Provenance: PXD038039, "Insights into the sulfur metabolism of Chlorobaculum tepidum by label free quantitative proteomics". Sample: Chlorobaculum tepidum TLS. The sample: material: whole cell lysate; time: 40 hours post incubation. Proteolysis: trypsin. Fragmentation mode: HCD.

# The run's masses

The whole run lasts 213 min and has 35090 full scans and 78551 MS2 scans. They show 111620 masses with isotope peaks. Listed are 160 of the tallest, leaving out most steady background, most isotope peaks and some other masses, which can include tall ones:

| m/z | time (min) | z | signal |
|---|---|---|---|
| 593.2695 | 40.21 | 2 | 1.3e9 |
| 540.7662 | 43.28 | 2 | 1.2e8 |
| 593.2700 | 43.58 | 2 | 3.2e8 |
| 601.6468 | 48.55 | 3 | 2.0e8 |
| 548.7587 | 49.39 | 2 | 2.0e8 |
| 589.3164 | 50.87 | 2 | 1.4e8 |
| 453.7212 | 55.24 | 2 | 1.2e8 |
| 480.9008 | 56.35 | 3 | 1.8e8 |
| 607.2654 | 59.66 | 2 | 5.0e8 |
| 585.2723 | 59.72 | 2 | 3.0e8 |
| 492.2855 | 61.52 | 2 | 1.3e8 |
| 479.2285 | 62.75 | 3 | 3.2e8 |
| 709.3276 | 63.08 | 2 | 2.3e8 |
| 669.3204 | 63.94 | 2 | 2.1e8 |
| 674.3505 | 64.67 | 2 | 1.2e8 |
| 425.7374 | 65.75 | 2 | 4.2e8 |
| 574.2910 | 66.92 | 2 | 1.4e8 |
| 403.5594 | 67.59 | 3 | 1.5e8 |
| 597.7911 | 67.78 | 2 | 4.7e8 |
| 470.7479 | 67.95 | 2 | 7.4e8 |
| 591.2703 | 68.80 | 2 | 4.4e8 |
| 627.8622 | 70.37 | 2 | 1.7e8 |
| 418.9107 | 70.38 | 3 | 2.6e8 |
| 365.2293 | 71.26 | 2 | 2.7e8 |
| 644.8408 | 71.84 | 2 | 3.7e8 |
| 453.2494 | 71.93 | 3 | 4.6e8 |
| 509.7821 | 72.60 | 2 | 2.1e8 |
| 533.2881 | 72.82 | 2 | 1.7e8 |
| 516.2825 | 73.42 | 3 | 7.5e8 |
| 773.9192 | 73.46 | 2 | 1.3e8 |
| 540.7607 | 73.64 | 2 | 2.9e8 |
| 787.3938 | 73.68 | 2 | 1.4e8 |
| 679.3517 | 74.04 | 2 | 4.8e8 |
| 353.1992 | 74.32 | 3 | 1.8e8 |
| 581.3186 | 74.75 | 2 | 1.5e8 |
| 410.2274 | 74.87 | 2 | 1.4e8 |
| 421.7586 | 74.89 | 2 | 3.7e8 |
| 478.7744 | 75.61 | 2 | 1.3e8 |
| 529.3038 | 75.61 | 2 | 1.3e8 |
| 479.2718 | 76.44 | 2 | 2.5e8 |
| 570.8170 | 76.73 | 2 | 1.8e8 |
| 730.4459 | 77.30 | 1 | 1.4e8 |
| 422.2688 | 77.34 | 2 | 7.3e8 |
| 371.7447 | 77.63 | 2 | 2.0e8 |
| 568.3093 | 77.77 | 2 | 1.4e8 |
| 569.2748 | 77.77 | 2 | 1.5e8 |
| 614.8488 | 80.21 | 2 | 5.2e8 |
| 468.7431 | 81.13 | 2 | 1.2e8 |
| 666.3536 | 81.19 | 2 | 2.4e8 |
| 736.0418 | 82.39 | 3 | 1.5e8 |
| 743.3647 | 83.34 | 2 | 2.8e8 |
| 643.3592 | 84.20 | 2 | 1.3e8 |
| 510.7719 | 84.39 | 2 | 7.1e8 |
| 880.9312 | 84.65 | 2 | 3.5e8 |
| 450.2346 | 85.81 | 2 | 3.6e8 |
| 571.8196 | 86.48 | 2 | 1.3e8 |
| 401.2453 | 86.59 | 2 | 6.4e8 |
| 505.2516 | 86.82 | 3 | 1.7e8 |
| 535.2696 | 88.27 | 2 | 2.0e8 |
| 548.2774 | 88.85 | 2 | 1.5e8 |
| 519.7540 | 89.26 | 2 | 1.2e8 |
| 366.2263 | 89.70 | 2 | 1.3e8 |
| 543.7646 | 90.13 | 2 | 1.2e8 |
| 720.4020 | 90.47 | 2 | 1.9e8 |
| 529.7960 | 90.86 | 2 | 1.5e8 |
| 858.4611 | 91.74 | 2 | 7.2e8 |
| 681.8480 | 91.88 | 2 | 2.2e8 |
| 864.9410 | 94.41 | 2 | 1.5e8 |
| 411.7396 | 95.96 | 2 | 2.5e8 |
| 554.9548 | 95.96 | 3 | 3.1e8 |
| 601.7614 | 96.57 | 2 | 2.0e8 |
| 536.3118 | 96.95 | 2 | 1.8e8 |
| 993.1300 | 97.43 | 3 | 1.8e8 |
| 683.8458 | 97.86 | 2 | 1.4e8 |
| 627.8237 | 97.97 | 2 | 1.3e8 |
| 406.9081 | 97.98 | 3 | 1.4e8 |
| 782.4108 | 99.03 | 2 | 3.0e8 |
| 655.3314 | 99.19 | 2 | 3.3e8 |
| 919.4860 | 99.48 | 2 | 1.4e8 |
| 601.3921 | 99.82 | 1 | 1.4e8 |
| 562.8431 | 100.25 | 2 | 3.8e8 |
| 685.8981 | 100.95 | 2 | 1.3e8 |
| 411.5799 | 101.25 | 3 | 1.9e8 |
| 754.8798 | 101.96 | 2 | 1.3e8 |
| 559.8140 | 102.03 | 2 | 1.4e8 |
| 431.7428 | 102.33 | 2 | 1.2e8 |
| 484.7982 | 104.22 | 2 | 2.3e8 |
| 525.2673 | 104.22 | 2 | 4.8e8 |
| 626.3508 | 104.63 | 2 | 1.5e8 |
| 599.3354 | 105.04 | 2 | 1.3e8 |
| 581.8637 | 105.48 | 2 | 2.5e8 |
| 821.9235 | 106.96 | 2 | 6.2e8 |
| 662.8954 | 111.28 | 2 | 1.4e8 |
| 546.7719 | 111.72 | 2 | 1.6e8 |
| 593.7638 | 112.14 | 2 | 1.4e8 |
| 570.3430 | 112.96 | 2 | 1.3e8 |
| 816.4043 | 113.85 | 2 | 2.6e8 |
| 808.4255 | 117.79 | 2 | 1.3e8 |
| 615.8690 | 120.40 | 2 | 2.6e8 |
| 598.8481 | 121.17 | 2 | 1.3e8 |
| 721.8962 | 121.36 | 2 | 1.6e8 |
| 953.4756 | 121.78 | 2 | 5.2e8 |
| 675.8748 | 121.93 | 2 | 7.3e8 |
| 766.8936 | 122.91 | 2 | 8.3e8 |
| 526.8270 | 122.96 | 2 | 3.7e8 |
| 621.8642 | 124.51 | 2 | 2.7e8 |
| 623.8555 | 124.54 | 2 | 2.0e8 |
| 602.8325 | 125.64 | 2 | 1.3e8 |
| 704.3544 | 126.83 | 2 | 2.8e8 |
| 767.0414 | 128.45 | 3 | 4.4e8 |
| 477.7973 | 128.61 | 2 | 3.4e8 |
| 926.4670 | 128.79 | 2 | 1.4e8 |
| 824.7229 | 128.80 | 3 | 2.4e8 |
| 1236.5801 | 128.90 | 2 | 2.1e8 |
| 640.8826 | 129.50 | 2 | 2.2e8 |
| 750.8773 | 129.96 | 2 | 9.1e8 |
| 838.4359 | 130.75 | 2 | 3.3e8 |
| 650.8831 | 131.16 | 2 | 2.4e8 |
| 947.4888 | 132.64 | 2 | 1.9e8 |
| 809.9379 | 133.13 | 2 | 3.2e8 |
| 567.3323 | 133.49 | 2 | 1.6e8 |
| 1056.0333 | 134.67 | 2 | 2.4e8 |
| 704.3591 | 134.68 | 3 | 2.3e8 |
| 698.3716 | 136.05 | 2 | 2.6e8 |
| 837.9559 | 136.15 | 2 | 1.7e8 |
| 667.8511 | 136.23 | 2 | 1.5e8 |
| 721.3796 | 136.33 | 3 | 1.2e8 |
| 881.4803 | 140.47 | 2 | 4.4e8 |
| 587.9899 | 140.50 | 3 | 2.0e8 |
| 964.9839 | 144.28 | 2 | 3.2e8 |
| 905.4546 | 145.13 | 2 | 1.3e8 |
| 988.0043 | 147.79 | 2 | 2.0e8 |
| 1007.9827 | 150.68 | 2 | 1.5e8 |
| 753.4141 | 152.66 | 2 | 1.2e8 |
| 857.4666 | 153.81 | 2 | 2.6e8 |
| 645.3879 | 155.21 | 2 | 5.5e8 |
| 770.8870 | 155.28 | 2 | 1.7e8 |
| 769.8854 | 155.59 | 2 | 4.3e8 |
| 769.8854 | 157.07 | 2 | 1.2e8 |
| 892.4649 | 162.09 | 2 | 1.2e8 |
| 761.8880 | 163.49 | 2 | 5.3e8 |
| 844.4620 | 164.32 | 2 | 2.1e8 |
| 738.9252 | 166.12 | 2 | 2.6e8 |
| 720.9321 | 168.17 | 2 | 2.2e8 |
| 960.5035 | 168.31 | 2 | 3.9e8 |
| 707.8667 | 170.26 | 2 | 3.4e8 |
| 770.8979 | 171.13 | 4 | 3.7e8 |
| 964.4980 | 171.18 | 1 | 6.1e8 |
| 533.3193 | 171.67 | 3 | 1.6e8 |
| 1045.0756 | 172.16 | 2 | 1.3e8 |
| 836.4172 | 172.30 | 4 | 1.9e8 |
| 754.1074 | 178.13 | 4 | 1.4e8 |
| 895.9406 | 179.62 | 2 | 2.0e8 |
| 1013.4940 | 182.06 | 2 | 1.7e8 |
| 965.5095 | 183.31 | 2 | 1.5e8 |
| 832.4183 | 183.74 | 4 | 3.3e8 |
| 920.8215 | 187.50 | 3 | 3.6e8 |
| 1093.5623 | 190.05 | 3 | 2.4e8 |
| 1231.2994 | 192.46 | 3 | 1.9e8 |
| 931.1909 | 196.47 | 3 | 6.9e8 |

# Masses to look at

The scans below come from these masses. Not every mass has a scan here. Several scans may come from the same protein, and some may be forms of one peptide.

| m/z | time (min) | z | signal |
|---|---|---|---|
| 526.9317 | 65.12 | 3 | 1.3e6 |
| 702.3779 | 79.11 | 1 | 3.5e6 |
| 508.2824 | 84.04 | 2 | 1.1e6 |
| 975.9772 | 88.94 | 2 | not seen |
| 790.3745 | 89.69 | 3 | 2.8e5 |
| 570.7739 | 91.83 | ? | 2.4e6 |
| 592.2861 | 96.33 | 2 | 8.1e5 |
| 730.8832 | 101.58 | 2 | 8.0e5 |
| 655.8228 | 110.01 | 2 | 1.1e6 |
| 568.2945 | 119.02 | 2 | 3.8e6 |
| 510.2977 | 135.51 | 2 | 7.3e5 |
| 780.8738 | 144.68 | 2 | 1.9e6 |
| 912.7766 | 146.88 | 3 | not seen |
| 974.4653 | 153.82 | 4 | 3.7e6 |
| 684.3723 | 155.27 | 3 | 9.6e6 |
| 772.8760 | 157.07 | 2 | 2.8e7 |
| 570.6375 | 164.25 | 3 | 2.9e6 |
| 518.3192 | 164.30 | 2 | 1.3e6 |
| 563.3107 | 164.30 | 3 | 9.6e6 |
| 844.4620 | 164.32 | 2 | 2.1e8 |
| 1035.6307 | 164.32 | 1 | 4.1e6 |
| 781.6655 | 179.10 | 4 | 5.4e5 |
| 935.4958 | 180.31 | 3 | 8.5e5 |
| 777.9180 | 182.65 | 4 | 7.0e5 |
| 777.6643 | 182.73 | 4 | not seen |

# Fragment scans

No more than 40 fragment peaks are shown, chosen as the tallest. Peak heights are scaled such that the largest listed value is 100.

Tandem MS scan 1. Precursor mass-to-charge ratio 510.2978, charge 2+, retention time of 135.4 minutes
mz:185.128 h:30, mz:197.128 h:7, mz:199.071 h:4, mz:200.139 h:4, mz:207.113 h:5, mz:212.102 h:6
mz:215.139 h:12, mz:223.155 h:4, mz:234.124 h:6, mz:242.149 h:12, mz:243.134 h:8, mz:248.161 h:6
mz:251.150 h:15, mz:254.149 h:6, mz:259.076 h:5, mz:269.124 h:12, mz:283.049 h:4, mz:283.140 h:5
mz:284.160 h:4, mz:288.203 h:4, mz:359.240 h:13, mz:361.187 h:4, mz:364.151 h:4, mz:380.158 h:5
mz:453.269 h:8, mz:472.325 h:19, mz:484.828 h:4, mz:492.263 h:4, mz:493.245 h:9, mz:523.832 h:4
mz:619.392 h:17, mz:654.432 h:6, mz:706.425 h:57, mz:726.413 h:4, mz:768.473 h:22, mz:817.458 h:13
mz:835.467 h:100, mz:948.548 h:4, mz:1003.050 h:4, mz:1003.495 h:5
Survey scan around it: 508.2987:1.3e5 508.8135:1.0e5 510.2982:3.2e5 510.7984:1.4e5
Top candidate: ALESFLALR (99%)
Source protein: Ribonuclease II family protein (CT1000, Q8KDP5)
What each peak is: y7 835.47 | y6 706.43 | b2 185.13 | y4 472.33 | y5 619.39 | y7-H2O 817.46 | y3 359.24 | internal LE-CO 215.14 | internal LE 243.13 | y8 948.55 | internal ESF 364.15 | y2 288.20

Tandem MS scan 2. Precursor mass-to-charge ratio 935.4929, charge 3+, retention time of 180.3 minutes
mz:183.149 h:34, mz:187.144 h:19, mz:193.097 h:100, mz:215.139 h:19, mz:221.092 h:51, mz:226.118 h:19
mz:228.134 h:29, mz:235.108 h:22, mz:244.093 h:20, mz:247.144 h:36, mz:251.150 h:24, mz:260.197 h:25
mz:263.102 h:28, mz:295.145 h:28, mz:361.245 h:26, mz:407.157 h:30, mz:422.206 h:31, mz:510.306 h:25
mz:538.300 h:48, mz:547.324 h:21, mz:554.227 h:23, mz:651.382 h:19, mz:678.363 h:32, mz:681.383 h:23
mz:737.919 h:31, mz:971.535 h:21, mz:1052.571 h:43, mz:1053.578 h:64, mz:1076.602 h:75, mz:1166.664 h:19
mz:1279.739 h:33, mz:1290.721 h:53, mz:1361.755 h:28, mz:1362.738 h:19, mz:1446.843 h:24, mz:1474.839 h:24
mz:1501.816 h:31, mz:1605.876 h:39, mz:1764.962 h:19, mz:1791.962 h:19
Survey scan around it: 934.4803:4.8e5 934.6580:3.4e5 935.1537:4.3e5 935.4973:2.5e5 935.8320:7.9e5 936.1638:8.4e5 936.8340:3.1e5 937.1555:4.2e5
Top candidate: GYADFVPLGGNVIPLRGTDAIMWTIK (90%)
Source protein: Adenylylsulfate reductase, beta subunit (aspB, Q8KE28)
What each peak is: a2 193.10 | y20^2 1076.60 | b2 221.09 | internal PLGGNV 538.30 | y5 678.36 | y13 1501.82 | b4 407.16 | internal LGG 228.13 | y3 361.25 | y2 260.20 | b5 554.23 | y18^2 971.54 | y4 547.32

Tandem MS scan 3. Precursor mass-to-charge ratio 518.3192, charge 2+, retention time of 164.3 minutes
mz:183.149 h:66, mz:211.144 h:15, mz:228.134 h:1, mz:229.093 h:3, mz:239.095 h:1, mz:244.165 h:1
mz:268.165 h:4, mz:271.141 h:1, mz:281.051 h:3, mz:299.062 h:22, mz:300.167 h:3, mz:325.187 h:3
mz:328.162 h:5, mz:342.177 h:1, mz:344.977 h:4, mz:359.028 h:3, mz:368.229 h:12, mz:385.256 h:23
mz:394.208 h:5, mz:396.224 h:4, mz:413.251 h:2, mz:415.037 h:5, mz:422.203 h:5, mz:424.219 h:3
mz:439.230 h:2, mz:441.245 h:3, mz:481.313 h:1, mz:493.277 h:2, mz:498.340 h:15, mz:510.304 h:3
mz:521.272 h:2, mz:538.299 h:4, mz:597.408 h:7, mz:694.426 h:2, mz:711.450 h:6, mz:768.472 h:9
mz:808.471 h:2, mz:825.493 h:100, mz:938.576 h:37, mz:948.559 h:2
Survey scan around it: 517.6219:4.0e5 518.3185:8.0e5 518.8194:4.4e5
Top candidate: PLGGNVIPLR (99%)
Source protein: Adenylylsulfate reductase, beta subunit (aspB, Q8KE28)
What each peak is: y8 825.49 | a2 183.15 | y9 938.58 | y3 385.26 | y4 498.34 | b2 211.14 | y3-NH3 368.23 | y7 768.47 | y5 597.41 | y6 711.45 | internal GGNV 328.16 | b5-NH3 422.20 | b6 538.30 | b3 268.17 | internal GGN 229.09 | a6 510.30 | b4 325.19 | y8^2 413.25 | b5 439.23 | b6-NH3 521.27 | y8-NH3 808.47 | y6-NH3 694.43 | internal LGG 228.13 | y4-NH3 481.31 | internal LGGN 342.18 | internal GNV 271.14

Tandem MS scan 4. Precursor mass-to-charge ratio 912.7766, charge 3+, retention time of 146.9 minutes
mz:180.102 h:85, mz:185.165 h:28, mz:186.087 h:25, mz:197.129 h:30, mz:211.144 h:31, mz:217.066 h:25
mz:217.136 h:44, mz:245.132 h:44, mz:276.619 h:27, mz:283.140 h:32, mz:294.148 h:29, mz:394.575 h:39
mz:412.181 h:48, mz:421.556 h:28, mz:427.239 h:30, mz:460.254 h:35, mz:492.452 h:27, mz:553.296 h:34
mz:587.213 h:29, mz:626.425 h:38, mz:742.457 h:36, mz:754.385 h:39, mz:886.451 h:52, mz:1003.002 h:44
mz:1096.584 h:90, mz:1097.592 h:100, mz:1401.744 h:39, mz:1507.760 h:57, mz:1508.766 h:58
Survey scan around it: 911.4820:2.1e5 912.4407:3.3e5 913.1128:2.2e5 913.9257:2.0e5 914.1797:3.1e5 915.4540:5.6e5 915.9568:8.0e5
Top candidate: LM[+15.9949]GSGEYVVEFPGQEPIGHFGLAER as its M+1 isotope (60%) or something unlisted (40%)
Source protein: Ribonuclease II family protein (CT1000, Q8KDP5), if the peptide is right
What each peak is: y10 iso1 1097.59 | y10 1096.58 | y14 iso1 1508.77 | y14 1507.76 | y8 886.45 | y14^2 754.39 | b2-CH4SO 197.13

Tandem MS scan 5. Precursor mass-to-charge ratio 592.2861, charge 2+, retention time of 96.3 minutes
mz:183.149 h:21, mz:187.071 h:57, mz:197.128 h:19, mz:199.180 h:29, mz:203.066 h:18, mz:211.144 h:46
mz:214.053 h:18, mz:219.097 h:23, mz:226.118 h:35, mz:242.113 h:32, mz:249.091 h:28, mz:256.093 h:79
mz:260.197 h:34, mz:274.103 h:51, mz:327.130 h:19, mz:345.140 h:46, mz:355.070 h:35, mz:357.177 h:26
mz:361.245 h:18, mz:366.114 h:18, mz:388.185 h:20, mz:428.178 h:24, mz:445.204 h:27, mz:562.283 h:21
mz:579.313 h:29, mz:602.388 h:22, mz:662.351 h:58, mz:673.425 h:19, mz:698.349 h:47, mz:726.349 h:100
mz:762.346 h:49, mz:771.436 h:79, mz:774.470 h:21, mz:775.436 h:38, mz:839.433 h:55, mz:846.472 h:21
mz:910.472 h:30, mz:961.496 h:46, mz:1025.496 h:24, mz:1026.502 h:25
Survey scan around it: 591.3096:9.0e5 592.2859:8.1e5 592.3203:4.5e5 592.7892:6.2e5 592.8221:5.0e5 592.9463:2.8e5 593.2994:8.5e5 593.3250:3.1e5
Top candidate: GTDAIM[+15.9949]W[+31.9898]TIK (90%)
Source protein: Adenylylsulfate reductase, beta subunit (aspB, Q8KE28)
What each peak is: y5 726.35 | b3-H2O 256.09 | y5-CH4SO 662.35 | y6 839.43 | b3 274.10 | b4 345.14 | y8-CH4SO 961.50 | y6-CH4SO 775.44 | y2 260.20 | y7 910.47 | y4 579.31 | y8 iso1 1026.50 | y8 1025.50 | y7-CH4SO 846.47 | y4-NH3 562.28 | b4-H2O 327.13 | y3 361.25

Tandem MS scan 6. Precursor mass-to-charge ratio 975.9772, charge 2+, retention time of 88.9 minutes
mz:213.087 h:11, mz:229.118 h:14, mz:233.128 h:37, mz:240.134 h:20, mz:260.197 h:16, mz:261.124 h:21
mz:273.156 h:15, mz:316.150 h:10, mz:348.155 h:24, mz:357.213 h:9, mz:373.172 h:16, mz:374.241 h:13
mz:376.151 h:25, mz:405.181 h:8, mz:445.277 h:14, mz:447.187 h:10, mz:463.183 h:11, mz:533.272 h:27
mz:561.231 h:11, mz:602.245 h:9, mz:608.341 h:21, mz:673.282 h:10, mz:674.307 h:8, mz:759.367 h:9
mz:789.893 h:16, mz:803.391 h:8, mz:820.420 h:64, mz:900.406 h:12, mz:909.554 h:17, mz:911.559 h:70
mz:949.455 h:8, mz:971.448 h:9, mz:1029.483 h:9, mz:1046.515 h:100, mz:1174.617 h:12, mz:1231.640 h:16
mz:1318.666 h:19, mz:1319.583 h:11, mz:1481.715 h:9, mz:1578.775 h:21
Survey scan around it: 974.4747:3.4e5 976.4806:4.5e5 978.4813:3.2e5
Top candidate: GSIDPYSGKPEPDYANLK (99%)
Source protein: Adenylylsulfate reductase, beta subunit (aspB, Q8KE28)
What each peak is: y9 1046.52 | y7 820.42 | internal PY-CO 233.13 | internal PYSGK 533.27 | internal DPY 376.15 | internal PYS 348.16 | y5 608.34 | y14 1578.78 | internal PY 261.12 | b3-H2O 240.13 | y12 1318.67 | y11 1231.64 | y14^2 789.89 | y2 260.20 | b4 373.17 | internal SGK 273.16 | internal ID 229.12 | y4 445.28 | y3 374.24 | y10 1174.62 | internal PDYAN 561.23 | internal DP 213.09 | internal DPYS 463.18 | internal SID 316.15 | internal PDYA 447.19 | internal PEPDYA 673.28 | y9-NH3 1029.48 | y3-NH3 357.21 | internal PEPDY 602.25 | y13 1481.72 | y7-NH3 803.39 | y8 949.46

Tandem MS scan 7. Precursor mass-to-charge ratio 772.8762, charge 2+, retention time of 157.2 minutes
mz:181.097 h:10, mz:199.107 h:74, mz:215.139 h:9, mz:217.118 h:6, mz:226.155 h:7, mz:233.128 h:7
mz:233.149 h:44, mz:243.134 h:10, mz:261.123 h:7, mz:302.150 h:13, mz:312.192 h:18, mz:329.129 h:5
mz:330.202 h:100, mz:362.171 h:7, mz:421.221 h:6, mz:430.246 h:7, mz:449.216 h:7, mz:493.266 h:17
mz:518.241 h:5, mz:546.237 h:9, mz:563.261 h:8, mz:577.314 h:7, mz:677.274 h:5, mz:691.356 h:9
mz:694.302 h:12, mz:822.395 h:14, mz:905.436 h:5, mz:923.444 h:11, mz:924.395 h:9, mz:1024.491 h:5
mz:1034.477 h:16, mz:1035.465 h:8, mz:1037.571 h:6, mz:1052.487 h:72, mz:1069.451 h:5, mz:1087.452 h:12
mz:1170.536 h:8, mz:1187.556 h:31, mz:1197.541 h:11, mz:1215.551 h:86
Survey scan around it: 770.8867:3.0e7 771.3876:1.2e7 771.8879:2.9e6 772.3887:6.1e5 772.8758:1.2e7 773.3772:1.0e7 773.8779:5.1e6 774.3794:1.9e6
Top candidate: KPGFFNMTEYPTL (99%)
Source protein: Adenylylsulfate reductase, beta subunit (aspB, Q8KE28)
What each peak is: y3 330.20 | b10 1215.55 | internal PT 199.11 | b9 1052.49 | y2 233.15 | a10 1187.56 | y3-H2O 312.19 | y4 493.27 | b9-H2O 1034.48 | b7 822.40 | internal PGF 302.15 | internal PGFFNM 694.30 | b10-H2O 1197.54 | b8 923.44 | internal PT-H2O 181.10 | b6 691.36 | y2-H2O 215.14 | internal PGFFN 563.26 | b9-NH3 1035.47 | internal YP-CO 233.13 | b4 430.25 | b5 577.31 | b2 226.16 | internal YPT 362.17 | internal YP 261.12 | internal PGFF 449.22 | b8-H2O 905.44 | a9 1024.49

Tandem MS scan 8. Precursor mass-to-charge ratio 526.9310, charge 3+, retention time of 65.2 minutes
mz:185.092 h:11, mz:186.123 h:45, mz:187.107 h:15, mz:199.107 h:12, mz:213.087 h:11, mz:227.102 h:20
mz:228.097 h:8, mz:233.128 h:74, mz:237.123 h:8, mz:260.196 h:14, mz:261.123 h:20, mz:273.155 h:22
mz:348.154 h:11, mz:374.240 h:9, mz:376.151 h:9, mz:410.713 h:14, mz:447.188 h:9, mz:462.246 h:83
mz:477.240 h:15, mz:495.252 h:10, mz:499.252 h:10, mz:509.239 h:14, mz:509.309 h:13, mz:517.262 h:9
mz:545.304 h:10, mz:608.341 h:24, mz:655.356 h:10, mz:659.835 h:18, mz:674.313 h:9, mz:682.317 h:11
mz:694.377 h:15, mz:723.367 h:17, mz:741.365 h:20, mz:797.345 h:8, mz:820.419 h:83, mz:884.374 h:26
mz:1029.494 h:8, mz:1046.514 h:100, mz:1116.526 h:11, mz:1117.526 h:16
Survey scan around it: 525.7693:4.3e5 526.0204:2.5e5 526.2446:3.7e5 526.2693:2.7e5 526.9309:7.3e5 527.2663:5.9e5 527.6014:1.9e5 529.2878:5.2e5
Compared with scan 6, this peptide measures about 372.17 Da lighter. Shared peaks include that scan's y2, y3, y5, y7 and y9.
Top candidate: PYSGKPEPDYANLK (99%)
Source protein: Adenylylsulfate reductase, beta subunit (aspB, Q8KE28)
What each peak is: y9 1046.51 | y7 820.42 | a2 233.13 | internal GK 186.12 | y5 608.34 | internal SGK 273.16 | y13^2 741.37 | internal PE 227.10 | b2 261.12 | y12^2 659.84 | y6 723.37 | y2 260.20 | y7^2 410.71 | internal PE-CO 199.11 | internal PD 213.09 | internal PD-CO 185.09 | b3 348.15 | internal PDYANL 674.31 | y3 374.24 | internal PDYA 447.19 | internal PDY 376.15 | y9-NH3 1029.49

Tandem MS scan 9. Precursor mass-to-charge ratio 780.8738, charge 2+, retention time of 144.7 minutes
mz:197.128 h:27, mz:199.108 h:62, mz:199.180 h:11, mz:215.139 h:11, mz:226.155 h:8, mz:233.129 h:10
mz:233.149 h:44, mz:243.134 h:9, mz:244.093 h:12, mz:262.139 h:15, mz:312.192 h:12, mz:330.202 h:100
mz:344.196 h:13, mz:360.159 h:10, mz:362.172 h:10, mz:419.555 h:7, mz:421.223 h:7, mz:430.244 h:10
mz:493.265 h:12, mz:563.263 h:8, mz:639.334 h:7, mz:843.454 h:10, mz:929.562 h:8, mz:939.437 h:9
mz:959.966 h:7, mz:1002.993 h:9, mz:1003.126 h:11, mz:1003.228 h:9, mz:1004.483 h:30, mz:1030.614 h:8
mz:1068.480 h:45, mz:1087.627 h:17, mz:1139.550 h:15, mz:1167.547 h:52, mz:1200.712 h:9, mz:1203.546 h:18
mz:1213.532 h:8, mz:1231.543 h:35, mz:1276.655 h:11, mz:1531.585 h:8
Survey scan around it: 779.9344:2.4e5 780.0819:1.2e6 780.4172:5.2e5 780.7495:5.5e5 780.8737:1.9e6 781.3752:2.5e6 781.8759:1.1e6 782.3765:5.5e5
Against scan 7, the neutral mass is about 16.00 Da heavier. Shared peaks include that scan's b2, b4, y2, y3 and y4. Moved by the same mass: that scan's b8 to 939.44, b9 to 1068.48, b10 to 1231.54.
Top candidate: KPGFFNM[+15.9949]TEYPTL (99%)
Source protein: Adenylylsulfate reductase, beta subunit (aspB, Q8KE28)
What each peak is: y3 330.20 | internal PT 199.11 | b10-CH4SO 1167.55 | b9 1068.48 | y2 233.15 | b10 1231.54 | b9-CH4SO 1004.48 | a10 1203.55 | y3-H2O 312.19 | y4 493.27 | y2-H2O 215.14 | internal YPT 362.17 | b4 430.24 | b8 939.44 | b10-H2O 1213.53 | internal PGFFN 563.26 | b2 226.16

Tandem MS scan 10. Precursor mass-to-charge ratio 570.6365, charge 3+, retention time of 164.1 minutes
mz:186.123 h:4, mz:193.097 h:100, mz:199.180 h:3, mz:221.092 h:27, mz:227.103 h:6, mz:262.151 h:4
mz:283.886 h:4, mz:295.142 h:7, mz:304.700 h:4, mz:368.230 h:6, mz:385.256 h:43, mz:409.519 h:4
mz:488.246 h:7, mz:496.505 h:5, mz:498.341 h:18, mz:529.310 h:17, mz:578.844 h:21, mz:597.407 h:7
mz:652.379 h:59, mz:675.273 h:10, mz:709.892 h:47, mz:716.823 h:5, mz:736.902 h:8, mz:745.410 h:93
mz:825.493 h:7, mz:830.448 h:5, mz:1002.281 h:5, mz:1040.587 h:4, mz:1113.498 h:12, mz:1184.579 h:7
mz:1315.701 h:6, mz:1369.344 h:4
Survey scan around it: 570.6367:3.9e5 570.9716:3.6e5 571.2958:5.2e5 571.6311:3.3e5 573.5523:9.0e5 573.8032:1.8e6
Top candidate: none found

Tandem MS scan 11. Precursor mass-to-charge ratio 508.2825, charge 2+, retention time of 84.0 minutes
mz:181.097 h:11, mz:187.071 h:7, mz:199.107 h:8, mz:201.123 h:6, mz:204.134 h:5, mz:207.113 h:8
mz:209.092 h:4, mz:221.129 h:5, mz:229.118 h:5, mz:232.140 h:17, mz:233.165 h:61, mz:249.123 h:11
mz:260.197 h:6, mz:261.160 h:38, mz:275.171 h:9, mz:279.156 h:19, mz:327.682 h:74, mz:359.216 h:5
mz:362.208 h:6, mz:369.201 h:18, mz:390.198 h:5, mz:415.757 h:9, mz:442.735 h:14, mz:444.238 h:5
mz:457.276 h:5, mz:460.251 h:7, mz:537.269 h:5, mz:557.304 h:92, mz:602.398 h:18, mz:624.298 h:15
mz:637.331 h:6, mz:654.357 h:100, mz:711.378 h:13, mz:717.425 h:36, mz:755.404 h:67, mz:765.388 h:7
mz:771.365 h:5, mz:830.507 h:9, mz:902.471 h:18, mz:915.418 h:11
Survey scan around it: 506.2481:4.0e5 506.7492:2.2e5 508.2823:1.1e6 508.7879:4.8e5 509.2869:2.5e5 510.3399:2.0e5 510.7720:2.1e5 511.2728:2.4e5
Top candidate: IFTPPVEGR (99%)
Source protein: Ribonuclease II family protein (CT1000, Q8KDP5)
What each peak is: y6 654.36 | y5 557.30 | y6^2 327.68 | y7 755.40 | a2 233.17 | b2 261.16 | y5^2 279.16 | y8 902.47 | y7-H2O^2 369.20 | y2 232.14 | y8-H2O^2 442.74 | internal TP-H2O 181.10 | internal FT 249.12 | internal TP 199.11 | internal EG 187.07 | y4 460.25 | b3 362.21 | internal VE-CO 201.12 | y6-NH3 637.33 | internal VE 229.12 | internal FT-CO 221.13
Probably co-isolated: VGSFSFDAGK, charge 2, m/z 507.75; its peaks: y2 204.13 | y3 275.17 | y4 390.20 | y5 537.27 | y6 624.30 | y7 771.37 | y9 915.42

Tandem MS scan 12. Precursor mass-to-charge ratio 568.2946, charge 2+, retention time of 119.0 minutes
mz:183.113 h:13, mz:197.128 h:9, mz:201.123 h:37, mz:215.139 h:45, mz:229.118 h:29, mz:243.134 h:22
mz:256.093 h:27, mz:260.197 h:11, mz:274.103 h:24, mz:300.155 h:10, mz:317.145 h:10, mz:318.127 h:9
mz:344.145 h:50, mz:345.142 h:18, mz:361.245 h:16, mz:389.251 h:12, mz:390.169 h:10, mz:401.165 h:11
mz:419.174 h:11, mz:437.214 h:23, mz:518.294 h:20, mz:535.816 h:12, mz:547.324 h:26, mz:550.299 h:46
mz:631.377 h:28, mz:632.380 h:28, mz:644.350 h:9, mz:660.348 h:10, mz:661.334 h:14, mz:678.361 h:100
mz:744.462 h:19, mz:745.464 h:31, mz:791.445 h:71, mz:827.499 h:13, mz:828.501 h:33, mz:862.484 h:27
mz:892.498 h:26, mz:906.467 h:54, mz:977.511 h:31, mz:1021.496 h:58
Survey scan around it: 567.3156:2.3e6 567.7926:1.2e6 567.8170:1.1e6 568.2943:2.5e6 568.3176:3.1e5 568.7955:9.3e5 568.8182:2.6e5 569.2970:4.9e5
Against scan 2, the neutral mass is about 1668.88 Da lighter. The peaks in common include that scan's y2, y3, y4 and y5.
Top candidate: GTDAIMWTIK (99%)
Source protein: Adenylylsulfate reductase, beta subunit (aspB, Q8KE28)
What each peak is: y5 678.36 | y6 791.45 | y8 977.51 | y7 862.48 | b3-H2O 256.09 | y4 547.32 | b3 274.10 | b4 345.14 | y3 361.25 | y5-NH3 661.33 | internal MWT-H2O 401.17 | internal MWT 419.17 | y2 260.20 | internal DAI 300.16 | a4 317.15 | y5-H2O 660.35
Probably co-isolated: LEM[+15.9949]LLETLR, charge 2, m/z 567.31; its peaks: b2 243.13 | y3 389.25 | b3 390.17 | y4 518.29 | y5 631.38 | y6 744.46

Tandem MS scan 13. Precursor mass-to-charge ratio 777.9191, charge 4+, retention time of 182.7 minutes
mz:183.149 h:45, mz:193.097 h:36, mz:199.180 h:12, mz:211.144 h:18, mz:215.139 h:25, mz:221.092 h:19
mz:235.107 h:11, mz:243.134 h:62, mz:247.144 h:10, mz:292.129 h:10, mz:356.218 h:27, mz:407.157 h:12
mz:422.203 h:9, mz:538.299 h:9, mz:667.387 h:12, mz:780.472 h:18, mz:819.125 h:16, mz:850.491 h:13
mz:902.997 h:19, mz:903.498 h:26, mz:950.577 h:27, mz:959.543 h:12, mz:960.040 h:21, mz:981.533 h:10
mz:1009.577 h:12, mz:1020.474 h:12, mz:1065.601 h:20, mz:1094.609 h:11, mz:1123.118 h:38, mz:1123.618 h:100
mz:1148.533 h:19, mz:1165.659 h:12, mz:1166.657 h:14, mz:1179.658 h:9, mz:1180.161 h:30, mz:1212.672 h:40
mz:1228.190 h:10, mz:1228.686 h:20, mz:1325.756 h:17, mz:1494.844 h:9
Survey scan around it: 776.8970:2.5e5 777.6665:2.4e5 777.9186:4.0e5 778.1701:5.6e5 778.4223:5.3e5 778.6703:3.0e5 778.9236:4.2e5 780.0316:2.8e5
Top candidate: GYADFVPLGGNVIPLRGTDAIMWTIKFR as its M+1 isotope (90%)
Source protein: Adenylylsulfate reductase, beta subunit (aspB, Q8KE28)
What each peak is: y20^2 iso1 1123.62 | y20^2 1123.12 | a2 193.10 | y21^2 iso1 1180.16 | y15^2 iso1 903.50 | y16^2 iso1 960.04 | y22^2 iso1 1228.69 | b2 221.09 | y15^2 903.00 | y22^3 819.13 | y9 iso1 1166.66 | y6 850.49 | y9 1165.66 | b4 407.16 | y16^2 959.54 | y8 1094.61 | y7 981.53 | y22^2 1228.19 | b3 292.13 | y21^2 1179.66 | internal PLGGNV 538.30

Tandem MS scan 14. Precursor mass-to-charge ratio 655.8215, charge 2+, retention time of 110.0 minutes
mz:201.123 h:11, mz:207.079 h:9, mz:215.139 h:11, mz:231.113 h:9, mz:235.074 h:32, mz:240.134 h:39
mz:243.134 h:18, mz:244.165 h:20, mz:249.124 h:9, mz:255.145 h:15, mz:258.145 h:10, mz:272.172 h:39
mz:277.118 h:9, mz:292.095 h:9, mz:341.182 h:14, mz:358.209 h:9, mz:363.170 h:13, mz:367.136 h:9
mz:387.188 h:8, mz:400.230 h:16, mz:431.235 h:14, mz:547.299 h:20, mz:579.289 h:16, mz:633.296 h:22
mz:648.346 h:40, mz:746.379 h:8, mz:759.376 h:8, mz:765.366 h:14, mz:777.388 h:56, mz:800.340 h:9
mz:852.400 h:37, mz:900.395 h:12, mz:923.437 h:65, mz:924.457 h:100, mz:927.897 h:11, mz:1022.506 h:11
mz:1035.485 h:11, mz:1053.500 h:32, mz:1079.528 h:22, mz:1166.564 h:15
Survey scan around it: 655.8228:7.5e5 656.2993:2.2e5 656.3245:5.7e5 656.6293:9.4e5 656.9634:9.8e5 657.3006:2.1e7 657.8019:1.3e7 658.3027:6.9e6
Top candidate: GSLEFETFQPR (99%)
Source protein: Ribonuclease II family protein (CT1000, Q8KDP5)
What each peak is: y7 924.46 | y6 777.39 | y5 648.35 | y2 272.17 | b3-H2O 240.13 | y8 1053.50 | y4 547.30 | internal LE 243.13 | y3 400.23 | y2-NH3 255.15 | internal LE-CO 215.14 | internal SL 201.12 | y8-H2O 1035.49 | b3 258.15 | internal TF-H2O 231.11 | internal TF 249.12 | internal EF 277.12 | y6-H2O 759.38 | b4 387.19

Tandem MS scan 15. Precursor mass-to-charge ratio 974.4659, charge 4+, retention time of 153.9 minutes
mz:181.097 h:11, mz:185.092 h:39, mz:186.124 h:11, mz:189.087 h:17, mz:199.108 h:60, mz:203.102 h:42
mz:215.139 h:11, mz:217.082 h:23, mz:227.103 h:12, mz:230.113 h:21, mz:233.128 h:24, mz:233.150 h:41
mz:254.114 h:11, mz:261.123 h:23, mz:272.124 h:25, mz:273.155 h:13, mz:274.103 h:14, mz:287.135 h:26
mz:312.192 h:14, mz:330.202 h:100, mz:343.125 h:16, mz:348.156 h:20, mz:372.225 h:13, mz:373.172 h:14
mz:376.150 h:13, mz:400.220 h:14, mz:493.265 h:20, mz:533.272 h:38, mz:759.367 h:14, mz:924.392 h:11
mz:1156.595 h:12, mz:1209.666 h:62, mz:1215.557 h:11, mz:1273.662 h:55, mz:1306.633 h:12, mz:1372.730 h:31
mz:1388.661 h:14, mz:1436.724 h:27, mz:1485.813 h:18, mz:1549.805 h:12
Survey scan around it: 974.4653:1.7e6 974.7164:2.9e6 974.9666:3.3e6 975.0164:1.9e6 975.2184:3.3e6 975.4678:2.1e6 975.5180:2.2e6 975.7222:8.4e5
Against scan 7, this peptide measures about 2350.10 Da heavier. The peaks in common include that scan's y2, y3 and y4.
Top candidate: TTSEGSIDPYSGKPEPDYANLKKPGFFNMTEYPTL (60%) or something unlisted (40%)
Source protein: Adenylylsulfate reductase, beta subunit (aspB, Q8KE28), if the peptide is right
What each peak is: y3 330.20 | b2 203.10 | y2 233.15 | b2-H2O 185.09 | internal PYSGK 533.27 | b3-H2O 272.12 | internal PYS 348.16 | y4 493.27 | internal SEG 274.10 | y3-H2O 312.19 | internal GSID 373.17 | internal DPY 376.15 | internal SGK 273.16 | y2-H2O 215.14
Probably co-isolated: TQGIIYPVM[+15.9949]MATPELIR, charge 2, m/z 975.02; its peaks: b2 230.11 | b3 287.14 | b4 400.22 | y11 1273.66 | y12 1436.72 | y13 1549.81

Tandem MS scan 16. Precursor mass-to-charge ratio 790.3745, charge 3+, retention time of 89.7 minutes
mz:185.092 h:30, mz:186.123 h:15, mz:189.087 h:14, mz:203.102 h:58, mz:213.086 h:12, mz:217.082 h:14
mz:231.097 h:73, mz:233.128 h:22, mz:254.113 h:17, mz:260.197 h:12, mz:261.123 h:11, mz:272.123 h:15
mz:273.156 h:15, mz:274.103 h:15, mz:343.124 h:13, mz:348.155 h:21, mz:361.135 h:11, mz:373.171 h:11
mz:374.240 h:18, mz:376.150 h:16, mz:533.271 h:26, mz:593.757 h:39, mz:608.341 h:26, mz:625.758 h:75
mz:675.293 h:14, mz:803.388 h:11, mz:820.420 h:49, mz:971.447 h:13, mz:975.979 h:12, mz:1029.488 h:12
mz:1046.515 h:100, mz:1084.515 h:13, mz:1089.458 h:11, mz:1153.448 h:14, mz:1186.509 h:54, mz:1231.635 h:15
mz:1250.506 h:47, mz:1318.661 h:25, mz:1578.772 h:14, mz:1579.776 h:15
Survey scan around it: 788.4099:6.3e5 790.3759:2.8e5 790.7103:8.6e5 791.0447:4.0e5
Compared with scan 6, this peptide measures about 418.16 Da heavier. Shared peaks include that scan's y2, y3, y5, y7, y9, y11, y12 and y14.
Top candidate: TTSEGSIDPYSGKPEPDYANLK (90%)
Source protein: Adenylylsulfate reductase, beta subunit (aspB, Q8KE28)
What each peak is: y9 1046.52 | b2 203.10 | y7 820.42 | b2-H2O 185.09 | internal PYSGK 533.27 | y5 608.34 | y12 1318.66 | internal PYS 348.16 | y3 374.24 | internal DPY 376.15 | y11 1231.64 | y14 iso1 1579.78 | b3-H2O 272.12 | internal SEG 274.10 | internal SGK 273.16 | y14 1578.77 | y9-NH3 1029.49 | y2 260.20 | y18^2 975.98 | internal SEGS 361.14 | internal GSID 373.17 | y7-NH3 803.39

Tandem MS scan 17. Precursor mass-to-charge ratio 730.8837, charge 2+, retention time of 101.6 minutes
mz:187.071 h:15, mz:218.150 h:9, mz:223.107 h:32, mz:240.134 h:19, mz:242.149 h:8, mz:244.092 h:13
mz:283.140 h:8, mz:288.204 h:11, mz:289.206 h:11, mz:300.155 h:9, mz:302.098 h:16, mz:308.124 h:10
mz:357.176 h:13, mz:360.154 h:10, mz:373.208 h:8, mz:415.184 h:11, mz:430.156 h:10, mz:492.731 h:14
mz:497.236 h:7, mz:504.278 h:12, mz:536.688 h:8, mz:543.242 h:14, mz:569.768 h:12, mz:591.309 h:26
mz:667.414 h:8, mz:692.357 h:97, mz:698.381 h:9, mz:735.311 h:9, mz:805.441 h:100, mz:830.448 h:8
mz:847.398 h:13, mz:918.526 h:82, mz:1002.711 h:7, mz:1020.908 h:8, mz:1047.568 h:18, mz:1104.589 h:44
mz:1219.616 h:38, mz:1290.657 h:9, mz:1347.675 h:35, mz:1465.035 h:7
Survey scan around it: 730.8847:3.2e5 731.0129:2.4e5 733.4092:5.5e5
Top candidate: IGADGELITSTVER (99%)
Source protein: Ribonuclease II family protein (CT1000, Q8KDP5)
What each peak is: y7 805.44 | y6 692.36 | y8 918.53 | y10 1104.59 | y11 1219.62 | y13 1347.68 | y5 591.31 | y9 1047.57 | internal DGE 302.10 | internal AD 187.07 | b6 543.24 | internal GAD 244.09 | b4 357.18 | y4 504.28 | internal DGEL 415.18 | y12 1290.66 | internal GEL 300.16 | b3 242.15

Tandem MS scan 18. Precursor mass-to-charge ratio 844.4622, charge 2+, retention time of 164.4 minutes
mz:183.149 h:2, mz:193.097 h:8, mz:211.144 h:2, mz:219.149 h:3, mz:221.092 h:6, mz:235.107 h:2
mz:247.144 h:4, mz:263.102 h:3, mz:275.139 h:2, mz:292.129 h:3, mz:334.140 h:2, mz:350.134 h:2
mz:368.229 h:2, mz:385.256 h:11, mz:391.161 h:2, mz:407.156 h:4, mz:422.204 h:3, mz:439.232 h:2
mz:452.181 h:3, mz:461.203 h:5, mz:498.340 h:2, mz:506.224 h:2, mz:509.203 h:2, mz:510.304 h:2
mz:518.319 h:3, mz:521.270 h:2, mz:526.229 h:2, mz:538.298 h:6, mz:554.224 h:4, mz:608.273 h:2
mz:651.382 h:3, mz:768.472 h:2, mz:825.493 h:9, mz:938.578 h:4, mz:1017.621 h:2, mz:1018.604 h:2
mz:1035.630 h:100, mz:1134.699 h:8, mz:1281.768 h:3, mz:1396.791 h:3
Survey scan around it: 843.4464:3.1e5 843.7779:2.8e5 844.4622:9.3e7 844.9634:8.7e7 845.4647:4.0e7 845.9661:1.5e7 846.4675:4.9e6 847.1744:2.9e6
Compared with scan 3, this peptide measures about 652.29 Da heavier. The two peak together, so the shorter may have broken off the longer in the ion source. The peaks in common include that scan's y3, y4, y7, y8 and y9.
Top candidate: GYADFVPLGGNVIPLR (99%)
Source protein: Adenylylsulfate reductase, beta subunit (aspB, Q8KE28)
What each peak is: y10 1035.63 | y3 385.26 | y8 825.49 | y11 1134.70 | a2 193.10 | internal PLGGNV 538.30 | b2 221.09 | b4 407.16 | internal FV 247.14 | y9 938.58 | b5 554.22 | y12 1281.77 | internal FV-CO 219.15 | b3 292.13 | internal DF 263.10 | y13 1396.79 | y10^2 518.32 | internal PL-CO 183.15 | y4 498.34 | internal YA 235.11 | a5 526.23 | internal PLGGN 439.23 | y10-NH3 1018.60 | internal ADF 334.14 | internal YAD 350.13 | y3-NH3 368.23 | y7 768.47 | internal PL 211.14

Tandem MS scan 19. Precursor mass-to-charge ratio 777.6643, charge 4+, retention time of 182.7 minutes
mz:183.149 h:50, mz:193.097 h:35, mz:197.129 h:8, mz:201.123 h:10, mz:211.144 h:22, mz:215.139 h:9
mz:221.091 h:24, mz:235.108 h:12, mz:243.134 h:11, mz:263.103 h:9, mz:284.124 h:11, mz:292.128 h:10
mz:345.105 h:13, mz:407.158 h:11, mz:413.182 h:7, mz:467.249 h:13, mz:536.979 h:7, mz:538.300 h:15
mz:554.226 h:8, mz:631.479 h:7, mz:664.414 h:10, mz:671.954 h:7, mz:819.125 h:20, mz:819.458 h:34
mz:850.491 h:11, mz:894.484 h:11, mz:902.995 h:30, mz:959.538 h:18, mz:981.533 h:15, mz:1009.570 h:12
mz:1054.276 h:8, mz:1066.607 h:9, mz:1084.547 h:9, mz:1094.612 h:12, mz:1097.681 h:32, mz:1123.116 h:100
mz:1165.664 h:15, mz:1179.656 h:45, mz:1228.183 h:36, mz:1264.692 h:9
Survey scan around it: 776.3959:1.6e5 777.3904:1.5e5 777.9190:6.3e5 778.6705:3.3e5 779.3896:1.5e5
Relative to scan 2, the neutral mass is about 303.17 Da heavier. The peaks in common include scan 2's b2, b4 and b5. Moved by the same mass, divided by the ion's charge: that scan's y3 to 664.41 (y5 here), y4 to 850.49 (y6 here), y5 to 981.53 (y7 here), y18^2 to 1123.12 (y20^2 here), y20^2 to 1228.18 (y22^2 here).
Top candidate: GYADFVPLGGNVIPLRGTDAIMWTIKFR (99%)
Source protein: Adenylylsulfate reductase, beta subunit (aspB, Q8KE28)
What each peak is: y20^2 1123.12 | internal PL-CO 183.15 | y21^2 1179.66 | y22^2 1228.18 | a2 193.10 | y22^3 iso1 819.46 | y15^2 903.00 | b2 221.09 | internal PL 211.14 | y22^3 819.13 | y16^2 959.54 | y7 981.53 | internal PLGGNV 538.30 | internal YA 235.11 | y8 1094.61 | y15-NH3^2 894.48 | b4 407.16 | y6 850.49 | b3 292.13 | y5 664.41 | internal DF 263.10 | internal TI 215.14 | internal VP 197.13 | b5 554.23

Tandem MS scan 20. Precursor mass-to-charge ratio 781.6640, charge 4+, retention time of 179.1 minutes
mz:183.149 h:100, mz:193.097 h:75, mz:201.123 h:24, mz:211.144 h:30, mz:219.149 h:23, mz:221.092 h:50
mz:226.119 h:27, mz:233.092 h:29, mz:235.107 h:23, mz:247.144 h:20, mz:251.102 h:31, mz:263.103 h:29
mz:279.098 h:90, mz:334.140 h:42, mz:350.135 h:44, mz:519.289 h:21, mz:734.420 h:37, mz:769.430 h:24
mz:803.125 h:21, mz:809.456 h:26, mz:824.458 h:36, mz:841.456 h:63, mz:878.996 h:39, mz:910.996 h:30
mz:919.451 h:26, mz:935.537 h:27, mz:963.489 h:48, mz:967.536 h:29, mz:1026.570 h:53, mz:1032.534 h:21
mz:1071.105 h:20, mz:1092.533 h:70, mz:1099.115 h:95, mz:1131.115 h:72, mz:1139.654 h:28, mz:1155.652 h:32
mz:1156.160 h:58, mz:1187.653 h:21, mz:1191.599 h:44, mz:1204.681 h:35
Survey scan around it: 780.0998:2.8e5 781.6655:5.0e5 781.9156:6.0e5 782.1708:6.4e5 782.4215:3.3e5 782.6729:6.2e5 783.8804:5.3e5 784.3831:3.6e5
Relative to scan 19, this peptide measures about 16.00 Da heavier. The peaks in common include that scan's b2. Moved by the same mass, divided by the ion's charge: scan 19's y15^2 to 911.00, y16^2 to 967.54, y20^2 to 1131.12, y21^2 to 1187.65, y22^3 to 824.46.
Top candidate: GYADFVPLGGNVIPLRGTDAIM[+15.9949]WTIKFR (60%) or something unlisted (40%)
Source protein: Adenylylsulfate reductase, beta subunit (aspB, Q8KE28), if the peptide is right
What each peak is: y20-CH4SO^2 1099.12 | a2 193.10 | y20^2 1131.12 | y21-CH4SO^2 iso1 1156.16 | b2 221.09 | b19-NH3^2 963.49 | internal YAD 350.14 | internal ADF 334.14 | y15-CH4SO^2 879.00 | y22^3 824.46 | y21-CH4SO^2 1155.65 | y15^2 911.00 | y16^2 967.54 | y16-CH4SO^2 935.54 | y21^2 1187.65
Probably co-isolated: VSPPQPEELQLLLPGQM[+15.9949]LISAVHLGTVSR, charge 4, m/z 782.18; its peaks: y5 519.29 | y7 769.43 | y10 1026.57 | y11 1139.65

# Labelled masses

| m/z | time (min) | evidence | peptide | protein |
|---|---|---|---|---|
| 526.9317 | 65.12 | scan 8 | PYSGKPEPDYANLK | aspB |
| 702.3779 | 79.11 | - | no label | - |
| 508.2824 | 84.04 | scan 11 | IFTPPVEGR | Ribonuclease II family protein (Q8KDP5) |
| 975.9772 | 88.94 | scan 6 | GSIDPYSGKPEPDYANLK | aspB |
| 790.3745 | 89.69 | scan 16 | TTSEGSIDPYSGKPEPDYANLK | aspB |
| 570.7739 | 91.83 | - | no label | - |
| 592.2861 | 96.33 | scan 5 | GTDAIM[+15.9949]W[+31.9898]TIK | aspB |
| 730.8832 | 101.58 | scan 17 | IGADGELITSTVER | Ribonuclease II family protein (Q8KDP5) |
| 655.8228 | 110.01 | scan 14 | GSLEFETFQPR | Ribonuclease II family protein (Q8KDP5) |
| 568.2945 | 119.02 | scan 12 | GTDAIMWTIK | aspB |
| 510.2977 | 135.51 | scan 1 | ALESFLALR | Ribonuclease II family protein (Q8KDP5) |
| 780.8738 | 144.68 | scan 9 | KPGFFNM[+15.9949]TEYPTL | aspB |
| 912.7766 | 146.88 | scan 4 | LM[+15.9949]GSGEYVVEFPGQEPIGHFGLAER as its M+1 isotope (uncertain) | Ribonuclease II family protein (Q8KDP5), if the peptide is right |
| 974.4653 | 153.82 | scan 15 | TTSEGSIDPYSGKPEPDYANLKKPGFFNMTEYPTL (uncertain) | aspB, if the peptide is right |
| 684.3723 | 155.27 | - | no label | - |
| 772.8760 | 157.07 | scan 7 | KPGFFNMTEYPTL | aspB |
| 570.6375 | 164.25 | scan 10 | no label | - |
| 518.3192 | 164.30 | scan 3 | PLGGNVIPLR | aspB |
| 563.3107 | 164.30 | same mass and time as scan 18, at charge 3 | GYADFVPLGGNVIPLR | aspB |
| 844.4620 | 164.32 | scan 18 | GYADFVPLGGNVIPLR | aspB |
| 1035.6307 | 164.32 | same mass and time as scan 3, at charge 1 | PLGGNVIPLR | aspB |
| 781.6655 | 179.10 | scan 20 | GYADFVPLGGNVIPLRGTDAIM[+15.9949]WTIKFR (uncertain) | aspB, if the peptide is right |
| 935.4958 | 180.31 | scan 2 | GYADFVPLGGNVIPLRGTDAIMWTIK | aspB |
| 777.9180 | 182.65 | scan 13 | GYADFVPLGGNVIPLRGTDAIMWTIKFR as its M+1 isotope | aspB |
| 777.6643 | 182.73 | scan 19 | GYADFVPLGGNVIPLRGTDAIMWTIKFR | aspB |

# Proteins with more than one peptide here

- Scans 1, 11, 14 and 17: 4 peptides of Ribonuclease II family protein (CT1000, Q8KDP5). These scans cover residues 148-161, 217-227, 305-313 and 446-454 of its 487 residues. Scan 4 may belong here too.
- Scans 2, 3, 5, 6, 7, 8, 9, 12, 13, 16, 18 and 19: 9 peptides of Adenylylsulfate reductase, beta subunit (aspB, Q8KE28). These scans cover residues 66-93 and 106-140 of its 140 residues. Scans 15 and 20 may belong here too.